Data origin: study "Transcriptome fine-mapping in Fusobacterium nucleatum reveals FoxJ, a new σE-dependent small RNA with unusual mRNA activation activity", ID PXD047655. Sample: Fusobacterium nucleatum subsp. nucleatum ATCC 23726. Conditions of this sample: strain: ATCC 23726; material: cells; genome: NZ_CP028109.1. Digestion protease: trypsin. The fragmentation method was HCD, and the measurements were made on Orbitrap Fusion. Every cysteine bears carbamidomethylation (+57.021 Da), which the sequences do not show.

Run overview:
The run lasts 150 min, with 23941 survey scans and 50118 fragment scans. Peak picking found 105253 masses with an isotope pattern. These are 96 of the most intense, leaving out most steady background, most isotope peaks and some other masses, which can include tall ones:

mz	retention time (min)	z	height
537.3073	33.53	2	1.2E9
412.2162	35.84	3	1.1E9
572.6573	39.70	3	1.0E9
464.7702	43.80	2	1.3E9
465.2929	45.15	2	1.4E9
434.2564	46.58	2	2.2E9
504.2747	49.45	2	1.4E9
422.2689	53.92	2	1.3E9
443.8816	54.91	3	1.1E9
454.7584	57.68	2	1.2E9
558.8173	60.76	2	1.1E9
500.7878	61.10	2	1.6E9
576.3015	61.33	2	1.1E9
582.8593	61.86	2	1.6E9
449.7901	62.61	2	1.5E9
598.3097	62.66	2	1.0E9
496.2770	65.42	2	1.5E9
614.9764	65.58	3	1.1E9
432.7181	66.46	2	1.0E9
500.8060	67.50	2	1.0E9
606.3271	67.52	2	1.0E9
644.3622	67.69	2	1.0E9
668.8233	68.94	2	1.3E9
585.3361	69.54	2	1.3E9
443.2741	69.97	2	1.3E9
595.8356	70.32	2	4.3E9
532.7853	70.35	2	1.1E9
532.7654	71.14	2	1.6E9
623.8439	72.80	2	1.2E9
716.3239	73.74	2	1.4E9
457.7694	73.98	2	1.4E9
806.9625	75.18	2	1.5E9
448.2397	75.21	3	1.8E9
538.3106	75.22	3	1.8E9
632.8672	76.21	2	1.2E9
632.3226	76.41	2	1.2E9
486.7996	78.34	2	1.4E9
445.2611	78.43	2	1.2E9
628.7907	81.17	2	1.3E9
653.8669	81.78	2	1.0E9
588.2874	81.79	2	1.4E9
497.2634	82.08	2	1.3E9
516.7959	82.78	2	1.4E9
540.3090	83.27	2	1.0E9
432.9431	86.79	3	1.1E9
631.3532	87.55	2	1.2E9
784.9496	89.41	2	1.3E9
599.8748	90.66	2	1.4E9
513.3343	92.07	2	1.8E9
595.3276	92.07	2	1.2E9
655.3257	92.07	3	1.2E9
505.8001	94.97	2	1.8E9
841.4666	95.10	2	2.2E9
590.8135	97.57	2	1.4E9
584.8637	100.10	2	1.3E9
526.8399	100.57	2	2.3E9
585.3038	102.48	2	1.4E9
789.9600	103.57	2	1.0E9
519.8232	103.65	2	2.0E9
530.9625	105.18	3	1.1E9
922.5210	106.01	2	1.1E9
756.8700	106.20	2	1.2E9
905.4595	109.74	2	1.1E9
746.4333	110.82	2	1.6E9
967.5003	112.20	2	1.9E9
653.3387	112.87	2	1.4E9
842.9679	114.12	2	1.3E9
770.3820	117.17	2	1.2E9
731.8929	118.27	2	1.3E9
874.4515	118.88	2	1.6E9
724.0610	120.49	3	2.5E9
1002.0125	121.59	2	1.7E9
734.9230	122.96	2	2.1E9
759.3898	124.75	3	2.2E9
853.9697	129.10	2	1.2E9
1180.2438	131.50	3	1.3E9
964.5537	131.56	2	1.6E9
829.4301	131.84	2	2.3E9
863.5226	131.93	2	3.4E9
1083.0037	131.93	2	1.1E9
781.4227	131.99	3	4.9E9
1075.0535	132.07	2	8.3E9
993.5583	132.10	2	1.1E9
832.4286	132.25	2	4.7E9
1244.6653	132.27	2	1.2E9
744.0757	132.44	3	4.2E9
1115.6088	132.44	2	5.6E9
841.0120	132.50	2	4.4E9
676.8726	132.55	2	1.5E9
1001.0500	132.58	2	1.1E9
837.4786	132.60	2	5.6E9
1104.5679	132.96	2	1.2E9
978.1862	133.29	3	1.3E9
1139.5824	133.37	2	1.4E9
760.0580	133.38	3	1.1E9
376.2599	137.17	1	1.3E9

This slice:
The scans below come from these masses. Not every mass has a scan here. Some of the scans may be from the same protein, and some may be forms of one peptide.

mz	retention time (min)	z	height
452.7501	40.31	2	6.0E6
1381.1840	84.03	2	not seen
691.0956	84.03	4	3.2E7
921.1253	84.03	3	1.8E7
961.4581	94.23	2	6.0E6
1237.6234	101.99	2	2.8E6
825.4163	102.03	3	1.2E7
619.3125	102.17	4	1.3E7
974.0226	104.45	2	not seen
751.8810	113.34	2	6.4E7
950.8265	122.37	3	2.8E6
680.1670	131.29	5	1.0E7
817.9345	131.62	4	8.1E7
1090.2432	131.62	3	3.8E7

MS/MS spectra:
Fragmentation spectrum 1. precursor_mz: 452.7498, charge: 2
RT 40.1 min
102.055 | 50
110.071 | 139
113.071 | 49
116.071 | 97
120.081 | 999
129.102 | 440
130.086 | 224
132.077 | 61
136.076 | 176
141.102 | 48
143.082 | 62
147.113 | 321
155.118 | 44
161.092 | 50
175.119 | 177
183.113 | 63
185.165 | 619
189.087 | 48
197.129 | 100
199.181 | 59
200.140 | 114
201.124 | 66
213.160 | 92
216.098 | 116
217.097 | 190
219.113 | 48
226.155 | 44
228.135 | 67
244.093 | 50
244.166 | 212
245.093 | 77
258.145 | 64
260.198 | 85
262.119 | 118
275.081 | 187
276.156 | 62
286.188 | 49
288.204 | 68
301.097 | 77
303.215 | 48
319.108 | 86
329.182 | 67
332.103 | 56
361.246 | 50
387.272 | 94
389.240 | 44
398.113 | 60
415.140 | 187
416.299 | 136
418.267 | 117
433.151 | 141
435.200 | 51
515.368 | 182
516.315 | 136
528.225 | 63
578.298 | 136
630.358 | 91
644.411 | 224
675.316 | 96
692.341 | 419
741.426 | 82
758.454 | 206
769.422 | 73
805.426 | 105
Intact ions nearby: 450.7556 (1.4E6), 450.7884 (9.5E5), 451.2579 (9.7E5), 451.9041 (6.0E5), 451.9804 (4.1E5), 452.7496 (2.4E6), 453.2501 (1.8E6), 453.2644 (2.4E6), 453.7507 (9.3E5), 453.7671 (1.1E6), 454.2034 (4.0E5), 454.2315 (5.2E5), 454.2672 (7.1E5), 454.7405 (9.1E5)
Sequence: VINCGTIK (99%)
Assignments:
102.055 | 50 unassigned
110.071 | 139 unassigned
113.071 | 49 unassigned
116.071 | 97 unassigned
120.081 | 999 unassigned
129.102 | 440 y1-18
130.086 | 224 y1-17
132.077 | 61 unassigned
136.076 | 176 unassigned
141.102 | 48 unassigned
143.082 | 62 unassigned
147.113 | 321 y1
155.118 | 44 unassigned
161.092 | 50 unassigned
175.119 | 177 unassigned
183.113 | 63 unassigned
185.165 | 619 a2
189.087 | 48 unassigned
197.129 | 100 unassigned
199.181 | 59 unassigned
200.140 | 114 unassigned
201.124 | 66 y4-17(2+)
213.160 | 92 b2
216.098 | 116 unassigned
217.097 | 190 unassigned
219.113 | 48 unassigned
226.155 | 44 unassigned
228.135 | 67 unassigned
244.093 | 50 unassigned
244.166 | 212 unassigned
245.093 | 77 unassigned
258.145 | 64 unassigned
260.198 | 85 y2
262.119 | 118 unassigned
275.081 | 187 unassigned
276.156 | 62 unassigned
286.188 | 49 unassigned
288.204 | 68 unassigned
301.097 | 77 int CGT-18
303.215 | 48 unassigned
319.108 | 86 int CGT
329.182 | 67 unassigned
332.103 | 56 int NCG
361.246 | 50 y3
387.272 | 94 unassigned
389.240 | 44 unassigned
398.113 | 60 unassigned
415.140 | 187 unassigned
416.299 | 136 unassigned
418.267 | 117 y4
433.151 | 141 int NCGT
435.200 | 51 unassigned
515.368 | 182 unassigned
516.315 | 136 unassigned
528.225 | 63 unassigned
578.298 | 136 y5
630.358 | 91 unassigned
644.411 | 224 unassigned
675.316 | 96 y6-17
692.341 | 419 y6
741.426 | 82 unassigned
758.454 | 206 unassigned
769.422 | 73 unassigned
805.426 | 105 y7

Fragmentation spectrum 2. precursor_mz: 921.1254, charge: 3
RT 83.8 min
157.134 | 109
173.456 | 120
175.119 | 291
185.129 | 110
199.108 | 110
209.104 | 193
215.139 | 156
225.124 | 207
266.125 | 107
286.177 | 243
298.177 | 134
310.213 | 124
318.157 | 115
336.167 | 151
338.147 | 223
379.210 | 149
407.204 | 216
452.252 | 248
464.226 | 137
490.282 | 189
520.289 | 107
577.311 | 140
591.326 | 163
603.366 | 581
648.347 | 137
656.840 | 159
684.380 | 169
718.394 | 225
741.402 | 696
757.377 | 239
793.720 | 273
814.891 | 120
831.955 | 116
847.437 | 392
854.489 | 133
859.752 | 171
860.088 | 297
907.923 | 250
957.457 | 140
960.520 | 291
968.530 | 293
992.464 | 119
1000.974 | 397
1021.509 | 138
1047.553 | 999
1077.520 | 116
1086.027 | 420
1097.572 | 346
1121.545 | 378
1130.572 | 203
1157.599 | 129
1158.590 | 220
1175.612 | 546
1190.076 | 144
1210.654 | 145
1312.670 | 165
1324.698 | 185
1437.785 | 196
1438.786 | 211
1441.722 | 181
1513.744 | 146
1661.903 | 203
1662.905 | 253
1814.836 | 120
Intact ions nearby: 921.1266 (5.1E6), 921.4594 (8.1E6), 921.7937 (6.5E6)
Sequence: IAPTHAGISVGEDGGSHQSIEDIALMR (99%)
Assignments:
157.134 | 109 a2
173.456 | 120 unassigned
175.119 | 291 y1
185.129 | 110 b2
199.108 | 110 int PT
209.104 | 193 int HA
215.139 | 156 unassigned
225.124 | 207 unassigned
266.125 | 107 int HQ
286.177 | 243 unassigned
298.177 | 134 unassigned
310.213 | 124 unassigned
318.157 | 115 int PTH-18
336.167 | 151 int PTH
338.147 | 223 unassigned
379.210 | 149 int HAGI
407.204 | 216 int APTH
452.252 | 248 unassigned
464.226 | 137 int PTHAG
490.282 | 189 y4
520.289 | 107 b5
577.311 | 140 int PTHAGI
591.326 | 163 b6
603.366 | 581 y5
648.347 | 137 b7
656.840 | 159 y11(2+)
684.380 | 169 unassigned
718.394 | 225 y6
741.402 | 696 unassigned
757.377 | 239 y14(2+)
793.720 | 273 unassigned
814.891 | 120 y15(2+)
831.955 | 116 unassigned
847.437 | 392 y7
854.489 | 133 unassigned
859.752 | 171 y25(3+)
860.088 | 297 y25(3+) isotope
907.923 | 250 y17(2+)
957.457 | 140 y18(2+)
960.520 | 291 y8
968.530 | 293 unassigned
992.464 | 119 y19-17(2+)
1000.974 | 397 y19(2+)
1021.509 | 138 unassigned
1047.553 | 999 y9
1077.520 | 116 y21-17(2+)
1086.027 | 420 y21(2+)
1097.572 | 346 unassigned
1121.545 | 378 y22(2+)
1130.572 | 203 unassigned
1157.599 | 129 y10-18
1158.590 | 220 y10-17
1175.612 | 546 y10
1190.076 | 144 y23(2+)
1210.654 | 145 unassigned
1312.670 | 165 y11
1324.698 | 185 unassigned
1437.785 | 196 unassigned
1438.786 | 211 unassigned
1441.722 | 181 unassigned
1513.744 | 146 y14
1661.903 | 203 unassigned
1662.905 | 253 unassigned
1814.836 | 120 y17

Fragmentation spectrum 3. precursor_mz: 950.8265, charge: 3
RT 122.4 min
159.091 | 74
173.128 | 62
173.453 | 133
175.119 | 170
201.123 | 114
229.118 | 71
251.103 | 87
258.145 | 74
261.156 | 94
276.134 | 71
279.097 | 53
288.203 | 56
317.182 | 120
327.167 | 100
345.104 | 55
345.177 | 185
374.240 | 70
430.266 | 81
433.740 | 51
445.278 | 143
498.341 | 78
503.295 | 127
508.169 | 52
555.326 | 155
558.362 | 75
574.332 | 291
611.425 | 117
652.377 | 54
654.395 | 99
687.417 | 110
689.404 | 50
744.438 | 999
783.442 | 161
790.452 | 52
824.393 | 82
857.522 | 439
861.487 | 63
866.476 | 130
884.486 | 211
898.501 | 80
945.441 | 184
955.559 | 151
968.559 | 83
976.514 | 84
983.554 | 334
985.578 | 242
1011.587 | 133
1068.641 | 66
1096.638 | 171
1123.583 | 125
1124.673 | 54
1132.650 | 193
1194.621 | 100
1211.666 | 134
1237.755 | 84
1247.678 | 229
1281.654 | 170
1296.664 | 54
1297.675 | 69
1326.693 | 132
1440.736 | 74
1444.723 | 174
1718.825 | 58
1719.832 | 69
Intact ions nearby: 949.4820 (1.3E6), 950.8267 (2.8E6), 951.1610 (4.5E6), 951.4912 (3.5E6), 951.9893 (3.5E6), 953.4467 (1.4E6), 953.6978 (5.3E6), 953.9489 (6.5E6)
Sequence: LGRLDVETVLDDNYDFQIGIANTLR (99%)
Assignments:
159.091 | 74 unassigned
173.128 | 62 int TV-28
173.453 | 133 unassigned
175.119 | 170 y1
201.123 | 114 int TV
229.118 | 71 int LD
251.103 | 87 int YD-28
258.145 | 74 unassigned
261.156 | 94 unassigned
276.134 | 71 int FQ
279.097 | 53 int YD
288.203 | 56 y2
317.182 | 120 unassigned
327.167 | 100 unassigned
345.104 | 55 int DDN
345.177 | 185 unassigned
374.240 | 70 unassigned
430.266 | 81 unassigned
433.740 | 51 b8-18(2+)
445.278 | 143 unassigned
498.341 | 78 unassigned
503.295 | 127 y4
508.169 | 52 int DDNY
555.326 | 155 b5
558.362 | 75 unassigned
574.332 | 291 y5
611.425 | 117 unassigned
652.377 | 54 unassigned
654.395 | 99 b6
687.417 | 110 y6
689.404 | 50 unassigned
744.438 | 999 y7
783.442 | 161 b7
790.452 | 52 unassigned
824.393 | 82 unassigned
857.522 | 439 y8
861.487 | 63 unassigned
866.476 | 130 b8-18
884.486 | 211 b8
898.501 | 80 unassigned
945.441 | 184 unassigned
955.559 | 151 a9
968.559 | 83 y9-17
976.514 | 84 unassigned
983.554 | 334 b9
985.578 | 242 y9
1011.587 | 133 unassigned
1068.641 | 66 a10
1096.638 | 171 b10
1123.583 | 125 unassigned
1124.673 | 54 unassigned
1132.650 | 193 y10
1194.621 | 100 unassigned
1211.666 | 134 b11
1237.755 | 84 unassigned
1247.678 | 229 y11
1281.654 | 170 unassigned
1296.664 | 54 unassigned
1297.675 | 69 unassigned
1326.693 | 132 b12
1440.736 | 74 b13
1444.723 | 174 unassigned
1718.825 | 58 b15
1719.832 | 69 b15 isotope

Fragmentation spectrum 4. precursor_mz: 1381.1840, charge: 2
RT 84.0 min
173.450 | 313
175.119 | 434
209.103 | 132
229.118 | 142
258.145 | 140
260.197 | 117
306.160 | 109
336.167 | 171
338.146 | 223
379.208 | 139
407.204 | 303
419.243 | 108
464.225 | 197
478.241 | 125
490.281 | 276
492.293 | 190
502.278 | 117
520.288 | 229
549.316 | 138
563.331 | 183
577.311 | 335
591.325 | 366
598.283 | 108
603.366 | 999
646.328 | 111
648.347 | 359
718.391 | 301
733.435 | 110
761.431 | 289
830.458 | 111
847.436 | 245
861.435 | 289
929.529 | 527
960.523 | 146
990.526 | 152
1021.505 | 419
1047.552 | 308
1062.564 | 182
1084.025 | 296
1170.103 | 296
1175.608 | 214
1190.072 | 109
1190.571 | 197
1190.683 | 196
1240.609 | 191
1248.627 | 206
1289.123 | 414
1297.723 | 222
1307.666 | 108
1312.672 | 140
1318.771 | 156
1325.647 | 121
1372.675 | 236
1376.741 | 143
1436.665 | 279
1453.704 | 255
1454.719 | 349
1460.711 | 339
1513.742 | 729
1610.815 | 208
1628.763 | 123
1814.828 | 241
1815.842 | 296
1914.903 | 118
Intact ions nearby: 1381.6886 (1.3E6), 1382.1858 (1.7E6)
Same neutral mass as scan 2, at another charge and at about the same time. Recurring here: that scan's y7, y8, y9, y10, y11, y14, y17 and y23(2+).
Sequence: IAPTHAGISVGEDGGSHQSIEDIALMR (99%)
Assignments:
173.450 | 313 unassigned
175.119 | 434 y1
209.103 | 132 int HA
229.118 | 142 int DI
258.145 | 140 int GIS
260.197 | 117 unassigned
306.160 | 109 y2
336.167 | 171 int PTH
338.146 | 223 unassigned
379.208 | 139 int HAGI
407.204 | 303 int APTH
419.243 | 108 y3
464.225 | 197 int PTHAG
478.241 | 125 unassigned
490.281 | 276 y4
492.293 | 190 a5
502.278 | 117 b5-18
520.288 | 229 b5
549.316 | 138 unassigned
563.331 | 183 a6
577.311 | 335 int PTHAGI
591.325 | 366 b6
598.283 | 108 unassigned
603.366 | 999 y5
646.328 | 111 unassigned
648.347 | 359 b7
718.391 | 301 y6
733.435 | 110 a8
761.431 | 289 b8
830.458 | 111 b9-18
847.436 | 245 y7
861.435 | 289 unassigned
929.529 | 527 b10-18
960.523 | 146 y8
990.526 | 152 unassigned
1021.505 | 419 unassigned
1047.552 | 308 y9
1062.564 | 182 unassigned
1084.025 | 296 unassigned
1170.103 | 296 unassigned
1175.608 | 214 y10
1190.072 | 109 y23(2+)
1190.571 | 197 y23(2+) isotope
1190.683 | 196 unassigned
1240.609 | 191 unassigned
1248.627 | 206 b13
1289.123 | 414 y25(2+)
1297.723 | 222 unassigned
1307.666 | 108 unassigned
1312.672 | 140 y11
1318.771 | 156 unassigned
1325.647 | 121 unassigned
1372.675 | 236 parent-17(2+)
1376.741 | 143 unassigned
1436.665 | 279 unassigned
1453.704 | 255 unassigned
1454.719 | 349 unassigned
1460.711 | 339 unassigned
1513.742 | 729 y14
1610.815 | 208 unassigned
1628.763 | 123 y15
1814.828 | 241 y17
1815.842 | 296 y17 isotope
1914.903 | 118 unassigned

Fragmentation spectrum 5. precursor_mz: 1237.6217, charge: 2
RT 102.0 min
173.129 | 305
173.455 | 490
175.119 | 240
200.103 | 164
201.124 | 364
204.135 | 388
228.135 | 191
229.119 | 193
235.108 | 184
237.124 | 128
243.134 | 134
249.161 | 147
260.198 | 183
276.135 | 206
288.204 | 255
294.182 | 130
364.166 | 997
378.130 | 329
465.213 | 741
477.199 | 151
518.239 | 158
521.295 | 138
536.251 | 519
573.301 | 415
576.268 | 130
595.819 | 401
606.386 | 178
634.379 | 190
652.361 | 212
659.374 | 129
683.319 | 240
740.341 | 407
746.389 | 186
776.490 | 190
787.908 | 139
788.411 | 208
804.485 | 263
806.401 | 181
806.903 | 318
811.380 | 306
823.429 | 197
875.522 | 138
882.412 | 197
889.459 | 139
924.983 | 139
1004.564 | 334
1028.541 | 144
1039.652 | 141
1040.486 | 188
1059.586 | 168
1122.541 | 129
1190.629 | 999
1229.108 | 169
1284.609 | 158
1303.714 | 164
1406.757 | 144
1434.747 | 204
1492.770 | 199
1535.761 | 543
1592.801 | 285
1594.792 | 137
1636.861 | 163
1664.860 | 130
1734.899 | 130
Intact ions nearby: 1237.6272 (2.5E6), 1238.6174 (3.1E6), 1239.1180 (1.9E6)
Sequence: RHLNIGIAEADLMGTAAGFATCGK (99%)
Assignments:
173.129 | 305 unassigned
173.455 | 490 unassigned
175.119 | 240 unassigned
200.103 | 164 int AAG
201.124 | 364 int DL-28
204.135 | 388 y2
228.135 | 191 int LN
229.119 | 193 int DL
235.108 | 184 unassigned
237.124 | 128 unassigned
243.134 | 134 unassigned
249.161 | 147 unassigned
260.198 | 183 unassigned
276.135 | 206 int AGF
288.204 | 255 unassigned
294.182 | 130 unassigned
364.166 | 997 y3
378.130 | 329 unassigned
465.213 | 741 y4
477.199 | 151 unassigned
518.239 | 158 y5-18
521.295 | 138 b4
536.251 | 519 y5
573.301 | 415 unassigned
576.268 | 130 unassigned
595.819 | 401 unassigned
606.386 | 178 a5
634.379 | 190 b5
652.361 | 212 b12(2+)
659.374 | 129 unassigned
683.319 | 240 y6
740.341 | 407 y7
746.389 | 186 b14(2+)
776.490 | 190 a7
787.908 | 139 b15-18(2+)
788.411 | 208 b15-18(2+) isotope
804.485 | 263 b7
806.401 | 181 unassigned
806.903 | 318 unassigned
811.380 | 306 y8
823.429 | 197 b16-18(2+)
875.522 | 138 b8
882.412 | 197 y9
889.459 | 139 unassigned
924.983 | 139 unassigned
1004.564 | 334 b9
1028.541 | 144 unassigned
1039.652 | 141 unassigned
1040.486 | 188 y11
1059.586 | 168 unassigned
1122.541 | 129 unassigned
1190.629 | 999 b11
1229.108 | 169 parent-17(2+)
1284.609 | 158 y13
1303.714 | 164 b12
1406.757 | 144 a13
1434.747 | 204 b13
1492.770 | 199 unassigned
1535.761 | 543 unassigned
1592.801 | 285 unassigned
1594.792 | 137 unassigned
1636.861 | 163 unassigned
1664.860 | 130 unassigned
1734.899 | 130 b17

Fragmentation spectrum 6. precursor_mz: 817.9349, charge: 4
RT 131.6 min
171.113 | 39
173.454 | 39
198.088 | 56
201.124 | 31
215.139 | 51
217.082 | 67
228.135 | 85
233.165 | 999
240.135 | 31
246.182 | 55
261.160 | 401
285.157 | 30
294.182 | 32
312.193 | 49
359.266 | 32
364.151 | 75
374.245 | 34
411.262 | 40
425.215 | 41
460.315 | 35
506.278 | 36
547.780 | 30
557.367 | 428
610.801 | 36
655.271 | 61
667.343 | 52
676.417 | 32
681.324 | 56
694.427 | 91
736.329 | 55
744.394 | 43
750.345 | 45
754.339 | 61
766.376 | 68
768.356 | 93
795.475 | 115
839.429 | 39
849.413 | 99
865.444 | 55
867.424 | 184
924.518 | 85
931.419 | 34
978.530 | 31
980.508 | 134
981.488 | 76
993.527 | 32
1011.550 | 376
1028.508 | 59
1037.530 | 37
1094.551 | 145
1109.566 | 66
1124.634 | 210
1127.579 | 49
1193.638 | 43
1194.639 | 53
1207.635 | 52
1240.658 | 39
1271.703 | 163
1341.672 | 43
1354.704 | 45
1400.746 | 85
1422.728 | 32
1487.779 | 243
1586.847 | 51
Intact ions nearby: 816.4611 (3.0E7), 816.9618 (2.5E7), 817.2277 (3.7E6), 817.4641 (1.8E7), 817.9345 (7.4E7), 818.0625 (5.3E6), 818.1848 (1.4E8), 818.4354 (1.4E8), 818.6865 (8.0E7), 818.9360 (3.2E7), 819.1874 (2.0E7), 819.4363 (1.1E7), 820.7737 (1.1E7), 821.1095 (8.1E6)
Sequence: FIITAEEHSVIGGLGSAVSEFLSETHPTLVK (99%)
Assignments:
171.113 | 39 int IG
173.454 | 39 unassigned
198.088 | 56 unassigned
201.124 | 31 int LS
215.139 | 51 int IT
217.082 | 67 int SE
228.135 | 85 int IGG
233.165 | 999 a2
240.135 | 31 unassigned
246.182 | 55 y2
261.160 | 401 b2
285.157 | 30 int GGLG
294.182 | 32 int PTL-18
312.193 | 49 int PTL
359.266 | 32 y3
364.151 | 75 int SEF
374.245 | 34 b3
411.262 | 40 int PTLV
425.215 | 41 unassigned
460.315 | 35 y4
506.278 | 36 y9(2+)
547.780 | 30 unassigned
557.367 | 428 y5
610.801 | 36 unassigned
655.271 | 61 unassigned
667.343 | 52 unassigned
676.417 | 32 y6-18
681.324 | 56 unassigned
694.427 | 91 y6
736.329 | 55 unassigned
744.394 | 43 y13(2+)
750.345 | 45 unassigned
754.339 | 61 unassigned
766.376 | 68 unassigned
768.356 | 93 unassigned
795.475 | 115 y7
839.429 | 39 unassigned
849.413 | 99 unassigned
865.444 | 55 unassigned
867.424 | 184 unassigned
924.518 | 85 y8
931.419 | 34 unassigned
978.530 | 31 unassigned
980.508 | 134 unassigned
981.488 | 76 unassigned
993.527 | 32 unassigned
1011.550 | 376 y9
1028.508 | 59 b9
1037.530 | 37 unassigned
1094.551 | 145 unassigned
1109.566 | 66 b10-18
1124.634 | 210 y10
1127.579 | 49 b10
1193.638 | 43 unassigned
1194.639 | 53 unassigned
1207.635 | 52 unassigned
1240.658 | 39 b11
1271.703 | 163 y11
1341.672 | 43 unassigned
1354.704 | 45 b13
1400.746 | 85 y12
1422.728 | 32 unassigned
1487.779 | 243 y13
1586.847 | 51 y14

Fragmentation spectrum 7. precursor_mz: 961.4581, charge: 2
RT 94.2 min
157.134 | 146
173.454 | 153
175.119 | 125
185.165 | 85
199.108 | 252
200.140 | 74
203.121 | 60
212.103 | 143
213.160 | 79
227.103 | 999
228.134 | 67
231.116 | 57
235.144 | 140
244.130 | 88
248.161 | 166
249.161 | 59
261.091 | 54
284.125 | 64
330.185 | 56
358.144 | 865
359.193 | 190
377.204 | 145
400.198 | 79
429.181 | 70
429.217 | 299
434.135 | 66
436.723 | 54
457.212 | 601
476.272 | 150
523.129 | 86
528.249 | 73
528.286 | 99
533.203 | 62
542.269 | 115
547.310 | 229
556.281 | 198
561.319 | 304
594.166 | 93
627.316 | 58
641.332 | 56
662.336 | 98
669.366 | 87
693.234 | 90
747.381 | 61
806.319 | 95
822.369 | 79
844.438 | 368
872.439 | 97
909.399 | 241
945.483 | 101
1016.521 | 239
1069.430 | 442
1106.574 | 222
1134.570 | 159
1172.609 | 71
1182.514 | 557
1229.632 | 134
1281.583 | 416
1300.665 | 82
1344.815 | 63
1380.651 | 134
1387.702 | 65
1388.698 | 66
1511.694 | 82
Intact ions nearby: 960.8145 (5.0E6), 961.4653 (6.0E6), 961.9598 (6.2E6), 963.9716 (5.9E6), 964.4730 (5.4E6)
Sequence: AIPEMVVLCSCDAVETK (99%)
Assignments:
157.134 | 146 a2
173.454 | 153 unassigned
175.119 | 125 unassigned
185.165 | 85 unassigned
199.108 | 252 unassigned
200.140 | 74 unassigned
203.121 | 60 unassigned
212.103 | 143 unassigned
213.160 | 79 unassigned
227.103 | 999 unassigned
228.134 | 67 unassigned
231.116 | 57 unassigned
235.144 | 140 unassigned
244.130 | 88 unassigned
248.161 | 166 y2
249.161 | 59 unassigned
261.091 | 54 unassigned
284.125 | 64 unassigned
330.185 | 56 int MVV
358.144 | 865 int PEM
359.193 | 190 y3-18
377.204 | 145 y3
400.198 | 79 unassigned
429.181 | 70 unassigned
429.217 | 299 unassigned
434.135 | 66 int SCDA
436.723 | 54 unassigned
457.212 | 601 int PEMV
476.272 | 150 y4
523.129 | 86 int CSCD
528.249 | 73 unassigned
528.286 | 99 unassigned
533.203 | 62 unassigned
542.269 | 115 b5
547.310 | 229 y5
556.281 | 198 int PEMVV
561.319 | 304 unassigned
594.166 | 93 unassigned
627.316 | 58 unassigned
641.332 | 56 b6
662.336 | 98 y6
669.366 | 87 int PEMVVL
693.234 | 90 unassigned
747.381 | 61 unassigned
806.319 | 95 unassigned
822.369 | 79 y7
844.438 | 368 unassigned
872.439 | 97 unassigned
909.399 | 241 y8
945.483 | 101 unassigned
1016.521 | 239 unassigned
1069.430 | 442 y9
1106.574 | 222 unassigned
1134.570 | 159 unassigned
1172.609 | 71 unassigned
1182.514 | 557 y10
1229.632 | 134 unassigned
1281.583 | 416 y11
1300.665 | 82 unassigned
1344.815 | 63 unassigned
1380.651 | 134 y12
1387.702 | 65 unassigned
1388.698 | 66 unassigned
1511.694 | 82 y13

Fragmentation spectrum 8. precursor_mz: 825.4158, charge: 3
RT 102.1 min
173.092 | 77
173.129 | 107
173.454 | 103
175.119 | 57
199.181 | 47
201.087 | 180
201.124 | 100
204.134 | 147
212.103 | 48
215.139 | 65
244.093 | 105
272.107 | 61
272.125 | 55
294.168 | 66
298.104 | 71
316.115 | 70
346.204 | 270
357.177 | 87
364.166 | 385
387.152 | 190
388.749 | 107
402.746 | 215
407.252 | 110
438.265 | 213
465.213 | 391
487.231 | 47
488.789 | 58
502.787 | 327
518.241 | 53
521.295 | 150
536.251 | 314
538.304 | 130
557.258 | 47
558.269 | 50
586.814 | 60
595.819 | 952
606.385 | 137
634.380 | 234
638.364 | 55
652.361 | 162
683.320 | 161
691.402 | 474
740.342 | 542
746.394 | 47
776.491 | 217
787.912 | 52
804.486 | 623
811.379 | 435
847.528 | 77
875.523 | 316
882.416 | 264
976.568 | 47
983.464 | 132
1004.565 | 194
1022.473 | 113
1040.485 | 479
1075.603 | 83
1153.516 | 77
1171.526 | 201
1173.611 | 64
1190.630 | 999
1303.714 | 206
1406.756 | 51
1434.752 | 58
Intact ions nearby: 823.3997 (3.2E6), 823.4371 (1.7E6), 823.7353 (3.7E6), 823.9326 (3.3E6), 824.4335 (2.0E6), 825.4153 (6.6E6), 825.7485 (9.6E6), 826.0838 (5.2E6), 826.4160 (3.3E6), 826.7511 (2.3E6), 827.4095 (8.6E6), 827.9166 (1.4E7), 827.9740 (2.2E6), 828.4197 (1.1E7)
The same neutral mass as scan 5, at another charge and at about the same time. Shared peaks include scan 5's y3, y4, y5, y6, y7, y8, y9 and y11.
Sequence: RHLNIGIAEADLMGTAAGFATCGK (99%)
Assignments:
173.092 | 77 int TA
173.129 | 107 unassigned
173.454 | 103 unassigned
175.119 | 57 unassigned
199.181 | 47 unassigned
201.087 | 180 int AE
201.124 | 100 unassigned
204.134 | 147 y2
212.103 | 48 unassigned
215.139 | 65 unassigned
244.093 | 105 unassigned
272.107 | 61 unassigned
272.125 | 55 int AEA
294.168 | 66 b2
298.104 | 71 int EAD-18
316.115 | 70 int EAD
346.204 | 270 b6(2+)
357.177 | 87 unassigned
364.166 | 385 y3
387.152 | 190 int AEAD
388.749 | 107 unassigned
402.746 | 215 b7(2+)
407.252 | 110 b3
438.265 | 213 b8(2+)
465.213 | 391 y4
487.231 | 47 unassigned
488.789 | 58 unassigned
502.787 | 327 b9(2+)
518.241 | 53 y5-18
521.295 | 150 b4
536.251 | 314 y5
538.304 | 130 b10(2+)
557.258 | 47 unassigned
558.269 | 50 unassigned
586.814 | 60 b11-18(2+)
595.819 | 952 b11(2+)
606.385 | 137 a5
634.380 | 234 b5
638.364 | 55 unassigned
652.361 | 162 b12(2+)
683.320 | 161 y6
691.402 | 474 b6
740.342 | 542 y7
746.394 | 47 b14(2+)
776.491 | 217 a7
787.912 | 52 b15-18(2+)
804.486 | 623 b7
811.379 | 435 y8
847.528 | 77 a8
875.523 | 316 b8
882.416 | 264 y9
976.568 | 47 a9
983.464 | 132 y10
1004.565 | 194 b9
1022.473 | 113 y11-18
1040.485 | 479 y11
1075.603 | 83 b10
1153.516 | 77 y12-18
1171.526 | 201 y12
1173.611 | 64 b11-17
1190.630 | 999 b11
1303.714 | 206 b12
1406.756 | 51 a13
1434.752 | 58 b13

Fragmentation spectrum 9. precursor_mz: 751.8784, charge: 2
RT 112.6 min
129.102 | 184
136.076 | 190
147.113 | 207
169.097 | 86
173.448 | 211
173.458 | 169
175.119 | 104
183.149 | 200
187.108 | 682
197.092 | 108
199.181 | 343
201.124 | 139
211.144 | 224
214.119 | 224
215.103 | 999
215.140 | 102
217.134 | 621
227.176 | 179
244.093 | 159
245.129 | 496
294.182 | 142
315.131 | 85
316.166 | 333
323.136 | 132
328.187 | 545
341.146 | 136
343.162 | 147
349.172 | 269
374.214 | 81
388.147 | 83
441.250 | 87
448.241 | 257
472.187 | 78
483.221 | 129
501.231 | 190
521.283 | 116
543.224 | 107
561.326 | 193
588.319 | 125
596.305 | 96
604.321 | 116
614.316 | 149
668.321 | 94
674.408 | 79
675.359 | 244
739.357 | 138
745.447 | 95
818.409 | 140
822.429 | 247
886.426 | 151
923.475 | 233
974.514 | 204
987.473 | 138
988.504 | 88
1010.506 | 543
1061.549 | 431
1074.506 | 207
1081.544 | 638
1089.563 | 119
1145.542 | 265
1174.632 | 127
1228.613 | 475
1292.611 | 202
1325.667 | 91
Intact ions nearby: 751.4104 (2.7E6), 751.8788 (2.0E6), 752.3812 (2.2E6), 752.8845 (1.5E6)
Sequence: IPFASTFAM[+15.9949]FAAGR (90%)
Assignments:
129.102 | 184 unassigned
136.076 | 190 unassigned
147.113 | 207 unassigned
169.097 | 86 unassigned
173.448 | 211 unassigned
173.458 | 169 unassigned
175.119 | 104 y1
183.149 | 200 a2
187.108 | 682 unassigned
197.092 | 108 unassigned
199.181 | 343 unassigned
201.124 | 139 unassigned
211.144 | 224 b2
214.119 | 224 unassigned
215.103 | 999 unassigned
215.140 | 102 unassigned
217.134 | 621 unassigned
227.176 | 179 unassigned
244.093 | 159 unassigned
245.129 | 496 unassigned
294.182 | 142 unassigned
315.131 | 85 unassigned
316.166 | 333 unassigned
323.136 | 132 unassigned
328.187 | 545 unassigned
341.146 | 136 unassigned
343.162 | 147 unassigned
349.172 | 269 unassigned
374.214 | 81 y4
388.147 | 83 unassigned
441.250 | 87 unassigned
448.241 | 257 unassigned
472.187 | 78 unassigned
483.221 | 129 unassigned
501.231 | 190 unassigned
521.283 | 116 y5
543.224 | 107 unassigned
561.326 | 193 unassigned
588.319 | 125 unassigned
596.305 | 96 unassigned
604.321 | 116 y6-64
614.316 | 149 unassigned
668.321 | 94 y6
674.408 | 79 unassigned
675.359 | 244 y7-64
739.357 | 138 y7
745.447 | 95 unassigned
818.409 | 140 unassigned
822.429 | 247 y8-64
886.426 | 151 y8
923.475 | 233 y9-64
974.514 | 204 unassigned
987.473 | 138 y9
988.504 | 88 unassigned
1010.506 | 543 y10-64
1061.549 | 431 unassigned
1074.506 | 207 y10
1081.544 | 638 y11-64
1089.563 | 119 unassigned
1145.542 | 265 y11
1174.632 | 127 unassigned
1228.613 | 475 y12-64
1292.611 | 202 y12
1325.667 | 91 y13-64

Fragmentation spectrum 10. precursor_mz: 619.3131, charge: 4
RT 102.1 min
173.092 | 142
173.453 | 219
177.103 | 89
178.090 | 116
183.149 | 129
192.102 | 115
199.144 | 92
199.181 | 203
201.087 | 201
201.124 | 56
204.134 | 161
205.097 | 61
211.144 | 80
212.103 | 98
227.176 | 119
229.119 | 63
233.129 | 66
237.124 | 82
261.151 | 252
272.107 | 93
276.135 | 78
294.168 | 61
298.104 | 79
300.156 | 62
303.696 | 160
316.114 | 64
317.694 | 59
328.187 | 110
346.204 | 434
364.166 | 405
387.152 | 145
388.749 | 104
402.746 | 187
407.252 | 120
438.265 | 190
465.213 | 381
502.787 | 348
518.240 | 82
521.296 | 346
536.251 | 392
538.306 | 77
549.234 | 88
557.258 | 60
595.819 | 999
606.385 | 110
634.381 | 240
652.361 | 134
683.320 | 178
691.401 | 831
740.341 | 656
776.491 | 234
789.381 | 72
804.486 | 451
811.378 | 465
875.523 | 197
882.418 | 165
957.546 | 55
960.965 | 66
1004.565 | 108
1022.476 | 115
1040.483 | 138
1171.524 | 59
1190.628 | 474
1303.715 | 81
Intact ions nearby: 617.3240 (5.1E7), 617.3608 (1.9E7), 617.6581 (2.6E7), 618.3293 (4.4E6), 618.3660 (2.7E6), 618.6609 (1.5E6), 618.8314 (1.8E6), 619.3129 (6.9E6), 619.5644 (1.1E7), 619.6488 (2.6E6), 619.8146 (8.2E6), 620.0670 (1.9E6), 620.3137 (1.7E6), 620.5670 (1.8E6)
Same neutral mass as scan 8, in a different charge state and at about the same time. Recurring here: that scan's y4, y5, y6, y7, y8, y9, y11 and y12.
Sequence: RHLNIGIAEADLMGTAAGFATCGK (99%)
Assignments:
173.092 | 142 int TA
173.453 | 219 unassigned
177.103 | 89 int GF-28
178.090 | 116 unassigned
183.149 | 129 unassigned
192.102 | 115 unassigned
199.144 | 92 unassigned
199.181 | 203 unassigned
201.087 | 201 int AE
201.124 | 56 int DL-28
204.134 | 161 y2
205.097 | 61 int GF
211.144 | 80 unassigned
212.103 | 98 unassigned
227.176 | 119 unassigned
229.119 | 63 int DL
233.129 | 66 unassigned
237.124 | 82 unassigned
261.151 | 252 b4(2+)
272.107 | 93 unassigned
276.135 | 78 int AGF
294.168 | 61 b2
298.104 | 79 int EAD-18
300.156 | 62 int ADL
303.696 | 160 unassigned
316.114 | 64 int EAD
317.694 | 59 b5(2+)
328.187 | 110 unassigned
346.204 | 434 b6(2+)
364.166 | 405 y3
387.152 | 145 int AEAD
388.749 | 104 unassigned
402.746 | 187 b7(2+)
407.252 | 120 b3
438.265 | 190 b8(2+)
465.213 | 381 y4
502.787 | 348 b9(2+)
518.240 | 82 y5-18
521.296 | 346 b4
536.251 | 392 y5
538.306 | 77 b10(2+)
549.234 | 88 unassigned
557.258 | 60 unassigned
595.819 | 999 b11(2+)
606.385 | 110 a5
634.381 | 240 b5
652.361 | 134 b12(2+)
683.320 | 178 y6
691.401 | 831 b6
740.341 | 656 y7
776.491 | 234 a7
789.381 | 72 unassigned
804.486 | 451 b7
811.378 | 465 y8
875.523 | 197 b8
882.418 | 165 y9
957.546 | 55 unassigned
960.965 | 66 unassigned
1004.565 | 108 b9
1022.476 | 115 y11-18
1040.483 | 138 y11
1171.524 | 59 y12
1190.628 | 474 b11
1303.715 | 81 b12

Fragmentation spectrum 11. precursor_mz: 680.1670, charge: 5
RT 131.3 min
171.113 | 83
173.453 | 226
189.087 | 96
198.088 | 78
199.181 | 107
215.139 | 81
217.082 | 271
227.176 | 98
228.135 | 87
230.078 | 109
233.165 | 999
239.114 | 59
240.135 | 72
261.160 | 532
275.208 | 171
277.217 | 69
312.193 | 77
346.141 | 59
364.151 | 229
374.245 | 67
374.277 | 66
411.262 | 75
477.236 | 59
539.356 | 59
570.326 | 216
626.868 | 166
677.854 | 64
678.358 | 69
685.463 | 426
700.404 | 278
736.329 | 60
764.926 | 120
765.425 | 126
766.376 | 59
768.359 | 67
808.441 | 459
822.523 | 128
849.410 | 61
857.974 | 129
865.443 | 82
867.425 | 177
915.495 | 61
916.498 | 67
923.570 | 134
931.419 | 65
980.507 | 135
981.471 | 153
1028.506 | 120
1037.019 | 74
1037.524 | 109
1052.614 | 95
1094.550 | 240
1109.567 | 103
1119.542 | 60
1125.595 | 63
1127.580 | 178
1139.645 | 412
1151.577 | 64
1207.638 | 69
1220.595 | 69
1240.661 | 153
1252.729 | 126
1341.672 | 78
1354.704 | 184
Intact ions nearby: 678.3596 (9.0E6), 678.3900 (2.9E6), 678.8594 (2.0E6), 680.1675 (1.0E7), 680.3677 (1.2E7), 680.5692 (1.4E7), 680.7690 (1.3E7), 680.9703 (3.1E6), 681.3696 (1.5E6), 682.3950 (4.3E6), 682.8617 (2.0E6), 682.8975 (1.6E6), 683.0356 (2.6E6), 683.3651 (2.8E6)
Compared with scan 6, the neutral mass is about 128.09 Da heavier. Recurring here: that scan's b2, b3, b9, b10, b11 and b13. Shifted by that mass: scan 6's y2 to 374.277 (y3 here), y5 to 685.463 (y6 here), y6 to 822.523 (y7 here), y7 to 923.570 (y8 here), y8 to 1052.614 (y9 here).
Sequence: FIITAEEHSVIGGLGSAVSEFLSETHPTLVKK (99%)
Assignments:
171.113 | 83 int IG
173.453 | 226 unassigned
189.087 | 96 int SE-28
198.088 | 78 unassigned
199.181 | 107 int II-28
215.139 | 81 int IT
217.082 | 271 int SE
227.176 | 98 int II
228.135 | 87 int IGG
230.078 | 109 unassigned
233.165 | 999 a2
239.114 | 59 int TH
240.135 | 72 unassigned
261.160 | 532 b2
275.208 | 171 y2
277.217 | 69 unassigned
312.193 | 77 int PTL
346.141 | 59 int SEF-18
364.151 | 229 int SEF
374.245 | 67 b3
374.277 | 66 y3
411.262 | 75 int PTLV
477.236 | 59 int SEFL
539.356 | 59 int PTLVK
570.326 | 216 y10(2+)
626.868 | 166 y11(2+)
677.854 | 64 b13(2+)
678.358 | 69 b13(2+) isotope
685.463 | 426 y6
700.404 | 278 y12(2+)
736.329 | 60 unassigned
764.926 | 120 y13(2+)
765.425 | 126 y13(2+) isotope
766.376 | 59 unassigned
768.359 | 67 unassigned
808.441 | 459 y14(2+)
822.523 | 128 y7
849.410 | 61 unassigned
857.974 | 129 y15(2+)
865.443 | 82 unassigned
867.425 | 177 unassigned
915.495 | 61 unassigned
916.498 | 67 unassigned
923.570 | 134 y8
931.419 | 65 unassigned
980.507 | 135 unassigned
981.471 | 153 unassigned
1028.506 | 120 b9
1037.019 | 74 unassigned
1037.524 | 109 unassigned
1052.614 | 95 y9
1094.550 | 240 unassigned
1109.567 | 103 b10-18
1119.542 | 60 unassigned
1125.595 | 63 unassigned
1127.580 | 178 b10
1139.645 | 412 y10
1151.577 | 64 unassigned
1207.638 | 69 unassigned
1220.595 | 69 unassigned
1240.661 | 153 b11
1252.729 | 126 y11
1341.672 | 78 unassigned
1354.704 | 184 b13

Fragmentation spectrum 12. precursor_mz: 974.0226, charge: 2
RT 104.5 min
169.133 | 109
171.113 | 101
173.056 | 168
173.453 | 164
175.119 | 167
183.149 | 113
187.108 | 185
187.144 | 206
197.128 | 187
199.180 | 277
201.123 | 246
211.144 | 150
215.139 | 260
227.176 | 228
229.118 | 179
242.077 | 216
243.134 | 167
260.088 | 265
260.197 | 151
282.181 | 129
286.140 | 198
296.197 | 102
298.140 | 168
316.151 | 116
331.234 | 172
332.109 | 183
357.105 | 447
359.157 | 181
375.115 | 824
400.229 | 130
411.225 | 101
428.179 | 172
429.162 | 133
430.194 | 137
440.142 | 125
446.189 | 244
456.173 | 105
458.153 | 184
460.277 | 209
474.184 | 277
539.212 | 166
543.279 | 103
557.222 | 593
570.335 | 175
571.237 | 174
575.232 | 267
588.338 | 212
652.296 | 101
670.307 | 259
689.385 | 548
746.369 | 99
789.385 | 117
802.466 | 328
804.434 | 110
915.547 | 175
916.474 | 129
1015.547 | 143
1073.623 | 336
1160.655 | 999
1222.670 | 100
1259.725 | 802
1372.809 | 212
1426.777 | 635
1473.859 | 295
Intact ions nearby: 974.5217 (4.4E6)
Sequence: DGSDVTIVSTGLLTQEALK (99%)
Assignments:
169.133 | 109 unassigned
171.113 | 101 int GL
173.056 | 168 b2
173.453 | 164 unassigned
175.119 | 167 unassigned
183.149 | 113 unassigned
187.108 | 185 int VS
187.144 | 206 int TI-28
197.128 | 187 int TI-18
199.180 | 277 int LL-28
201.123 | 246 int VT
211.144 | 150 unassigned
215.139 | 260 int TI
227.176 | 228 int LL
229.118 | 179 unassigned
242.077 | 216 b3-18
243.134 | 167 unassigned
260.088 | 265 b3
260.197 | 151 y2
282.181 | 129 unassigned
286.140 | 198 unassigned
296.197 | 102 unassigned
298.140 | 168 int DVT-18
316.151 | 116 int DVT
331.234 | 172 y3
332.109 | 183 unassigned
357.105 | 447 b4-18
359.157 | 181 int TQE
375.115 | 824 b4
400.229 | 130 unassigned
411.225 | 101 unassigned
428.179 | 172 unassigned
429.162 | 133 unassigned
430.194 | 137 int TQEA
440.142 | 125 unassigned
446.189 | 244 a5
456.173 | 105 b5-18
458.153 | 184 unassigned
460.277 | 209 y4
474.184 | 277 b5
539.212 | 166 unassigned
543.279 | 103 unassigned
557.222 | 593 b6-18
570.335 | 175 unassigned
571.237 | 174 unassigned
575.232 | 267 b6
588.338 | 212 y5
652.296 | 101 unassigned
670.307 | 259 b7-18
689.385 | 548 y6
746.369 | 99 unassigned
789.385 | 117 unassigned
802.466 | 328 y7
804.434 | 110 unassigned
915.547 | 175 y8
916.474 | 129 unassigned
1015.547 | 143 unassigned
1073.623 | 336 y10
1160.655 | 999 y11
1222.670 | 100 unassigned
1259.725 | 802 y12
1372.809 | 212 y13
1426.777 | 635 unassigned
1473.859 | 295 y14

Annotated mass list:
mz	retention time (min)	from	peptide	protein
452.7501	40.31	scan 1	VINCGTIK	tkt2
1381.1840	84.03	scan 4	IAPTHAGISVGEDGGSHQSIEDIALMR	tkt2
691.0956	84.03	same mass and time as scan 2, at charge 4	IAPTHAGISVGEDGGSHQSIEDIALMR	tkt2
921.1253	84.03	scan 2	IAPTHAGISVGEDGGSHQSIEDIALMR	tkt2
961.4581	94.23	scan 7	AIPEMVVLCSCDAVETK	tkt2
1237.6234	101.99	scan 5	RHLNIGIAEADLMGTAAGFATCGK	tkt2
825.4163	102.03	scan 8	RHLNIGIAEADLMGTAAGFATCGK	tkt2
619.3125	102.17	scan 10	RHLNIGIAEADLMGTAAGFATCGK	tkt2
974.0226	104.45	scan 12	DGSDVTIVSTGLLTQEALK	tkt2
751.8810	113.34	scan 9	IPFASTFAM[+15.9949]FAAGR	tkt2
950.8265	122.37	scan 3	LGRLDVETVLDDNYDFQIGIANTLR	tkt2
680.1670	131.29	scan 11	FIITAEEHSVIGGLGSAVSEFLSETHPTLVKK	tkt2
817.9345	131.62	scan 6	FIITAEEHSVIGGLGSAVSEFLSETHPTLVK	tkt2
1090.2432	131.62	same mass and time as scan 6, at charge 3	FIITAEEHSVIGGLGSAVSEFLSETHPTLVK	tkt2

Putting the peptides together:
- Scans 1, 2, 3, 4, 5, 6, 7, 8, 9, 10, 11 and 12: 9 peptides of Transketolase, pyridine binding domain protein (tkt2, D5RFZ1). These scans cover residues 47-84, 102-145, 162-205, 219-226 and 242-273 of its 309 residues.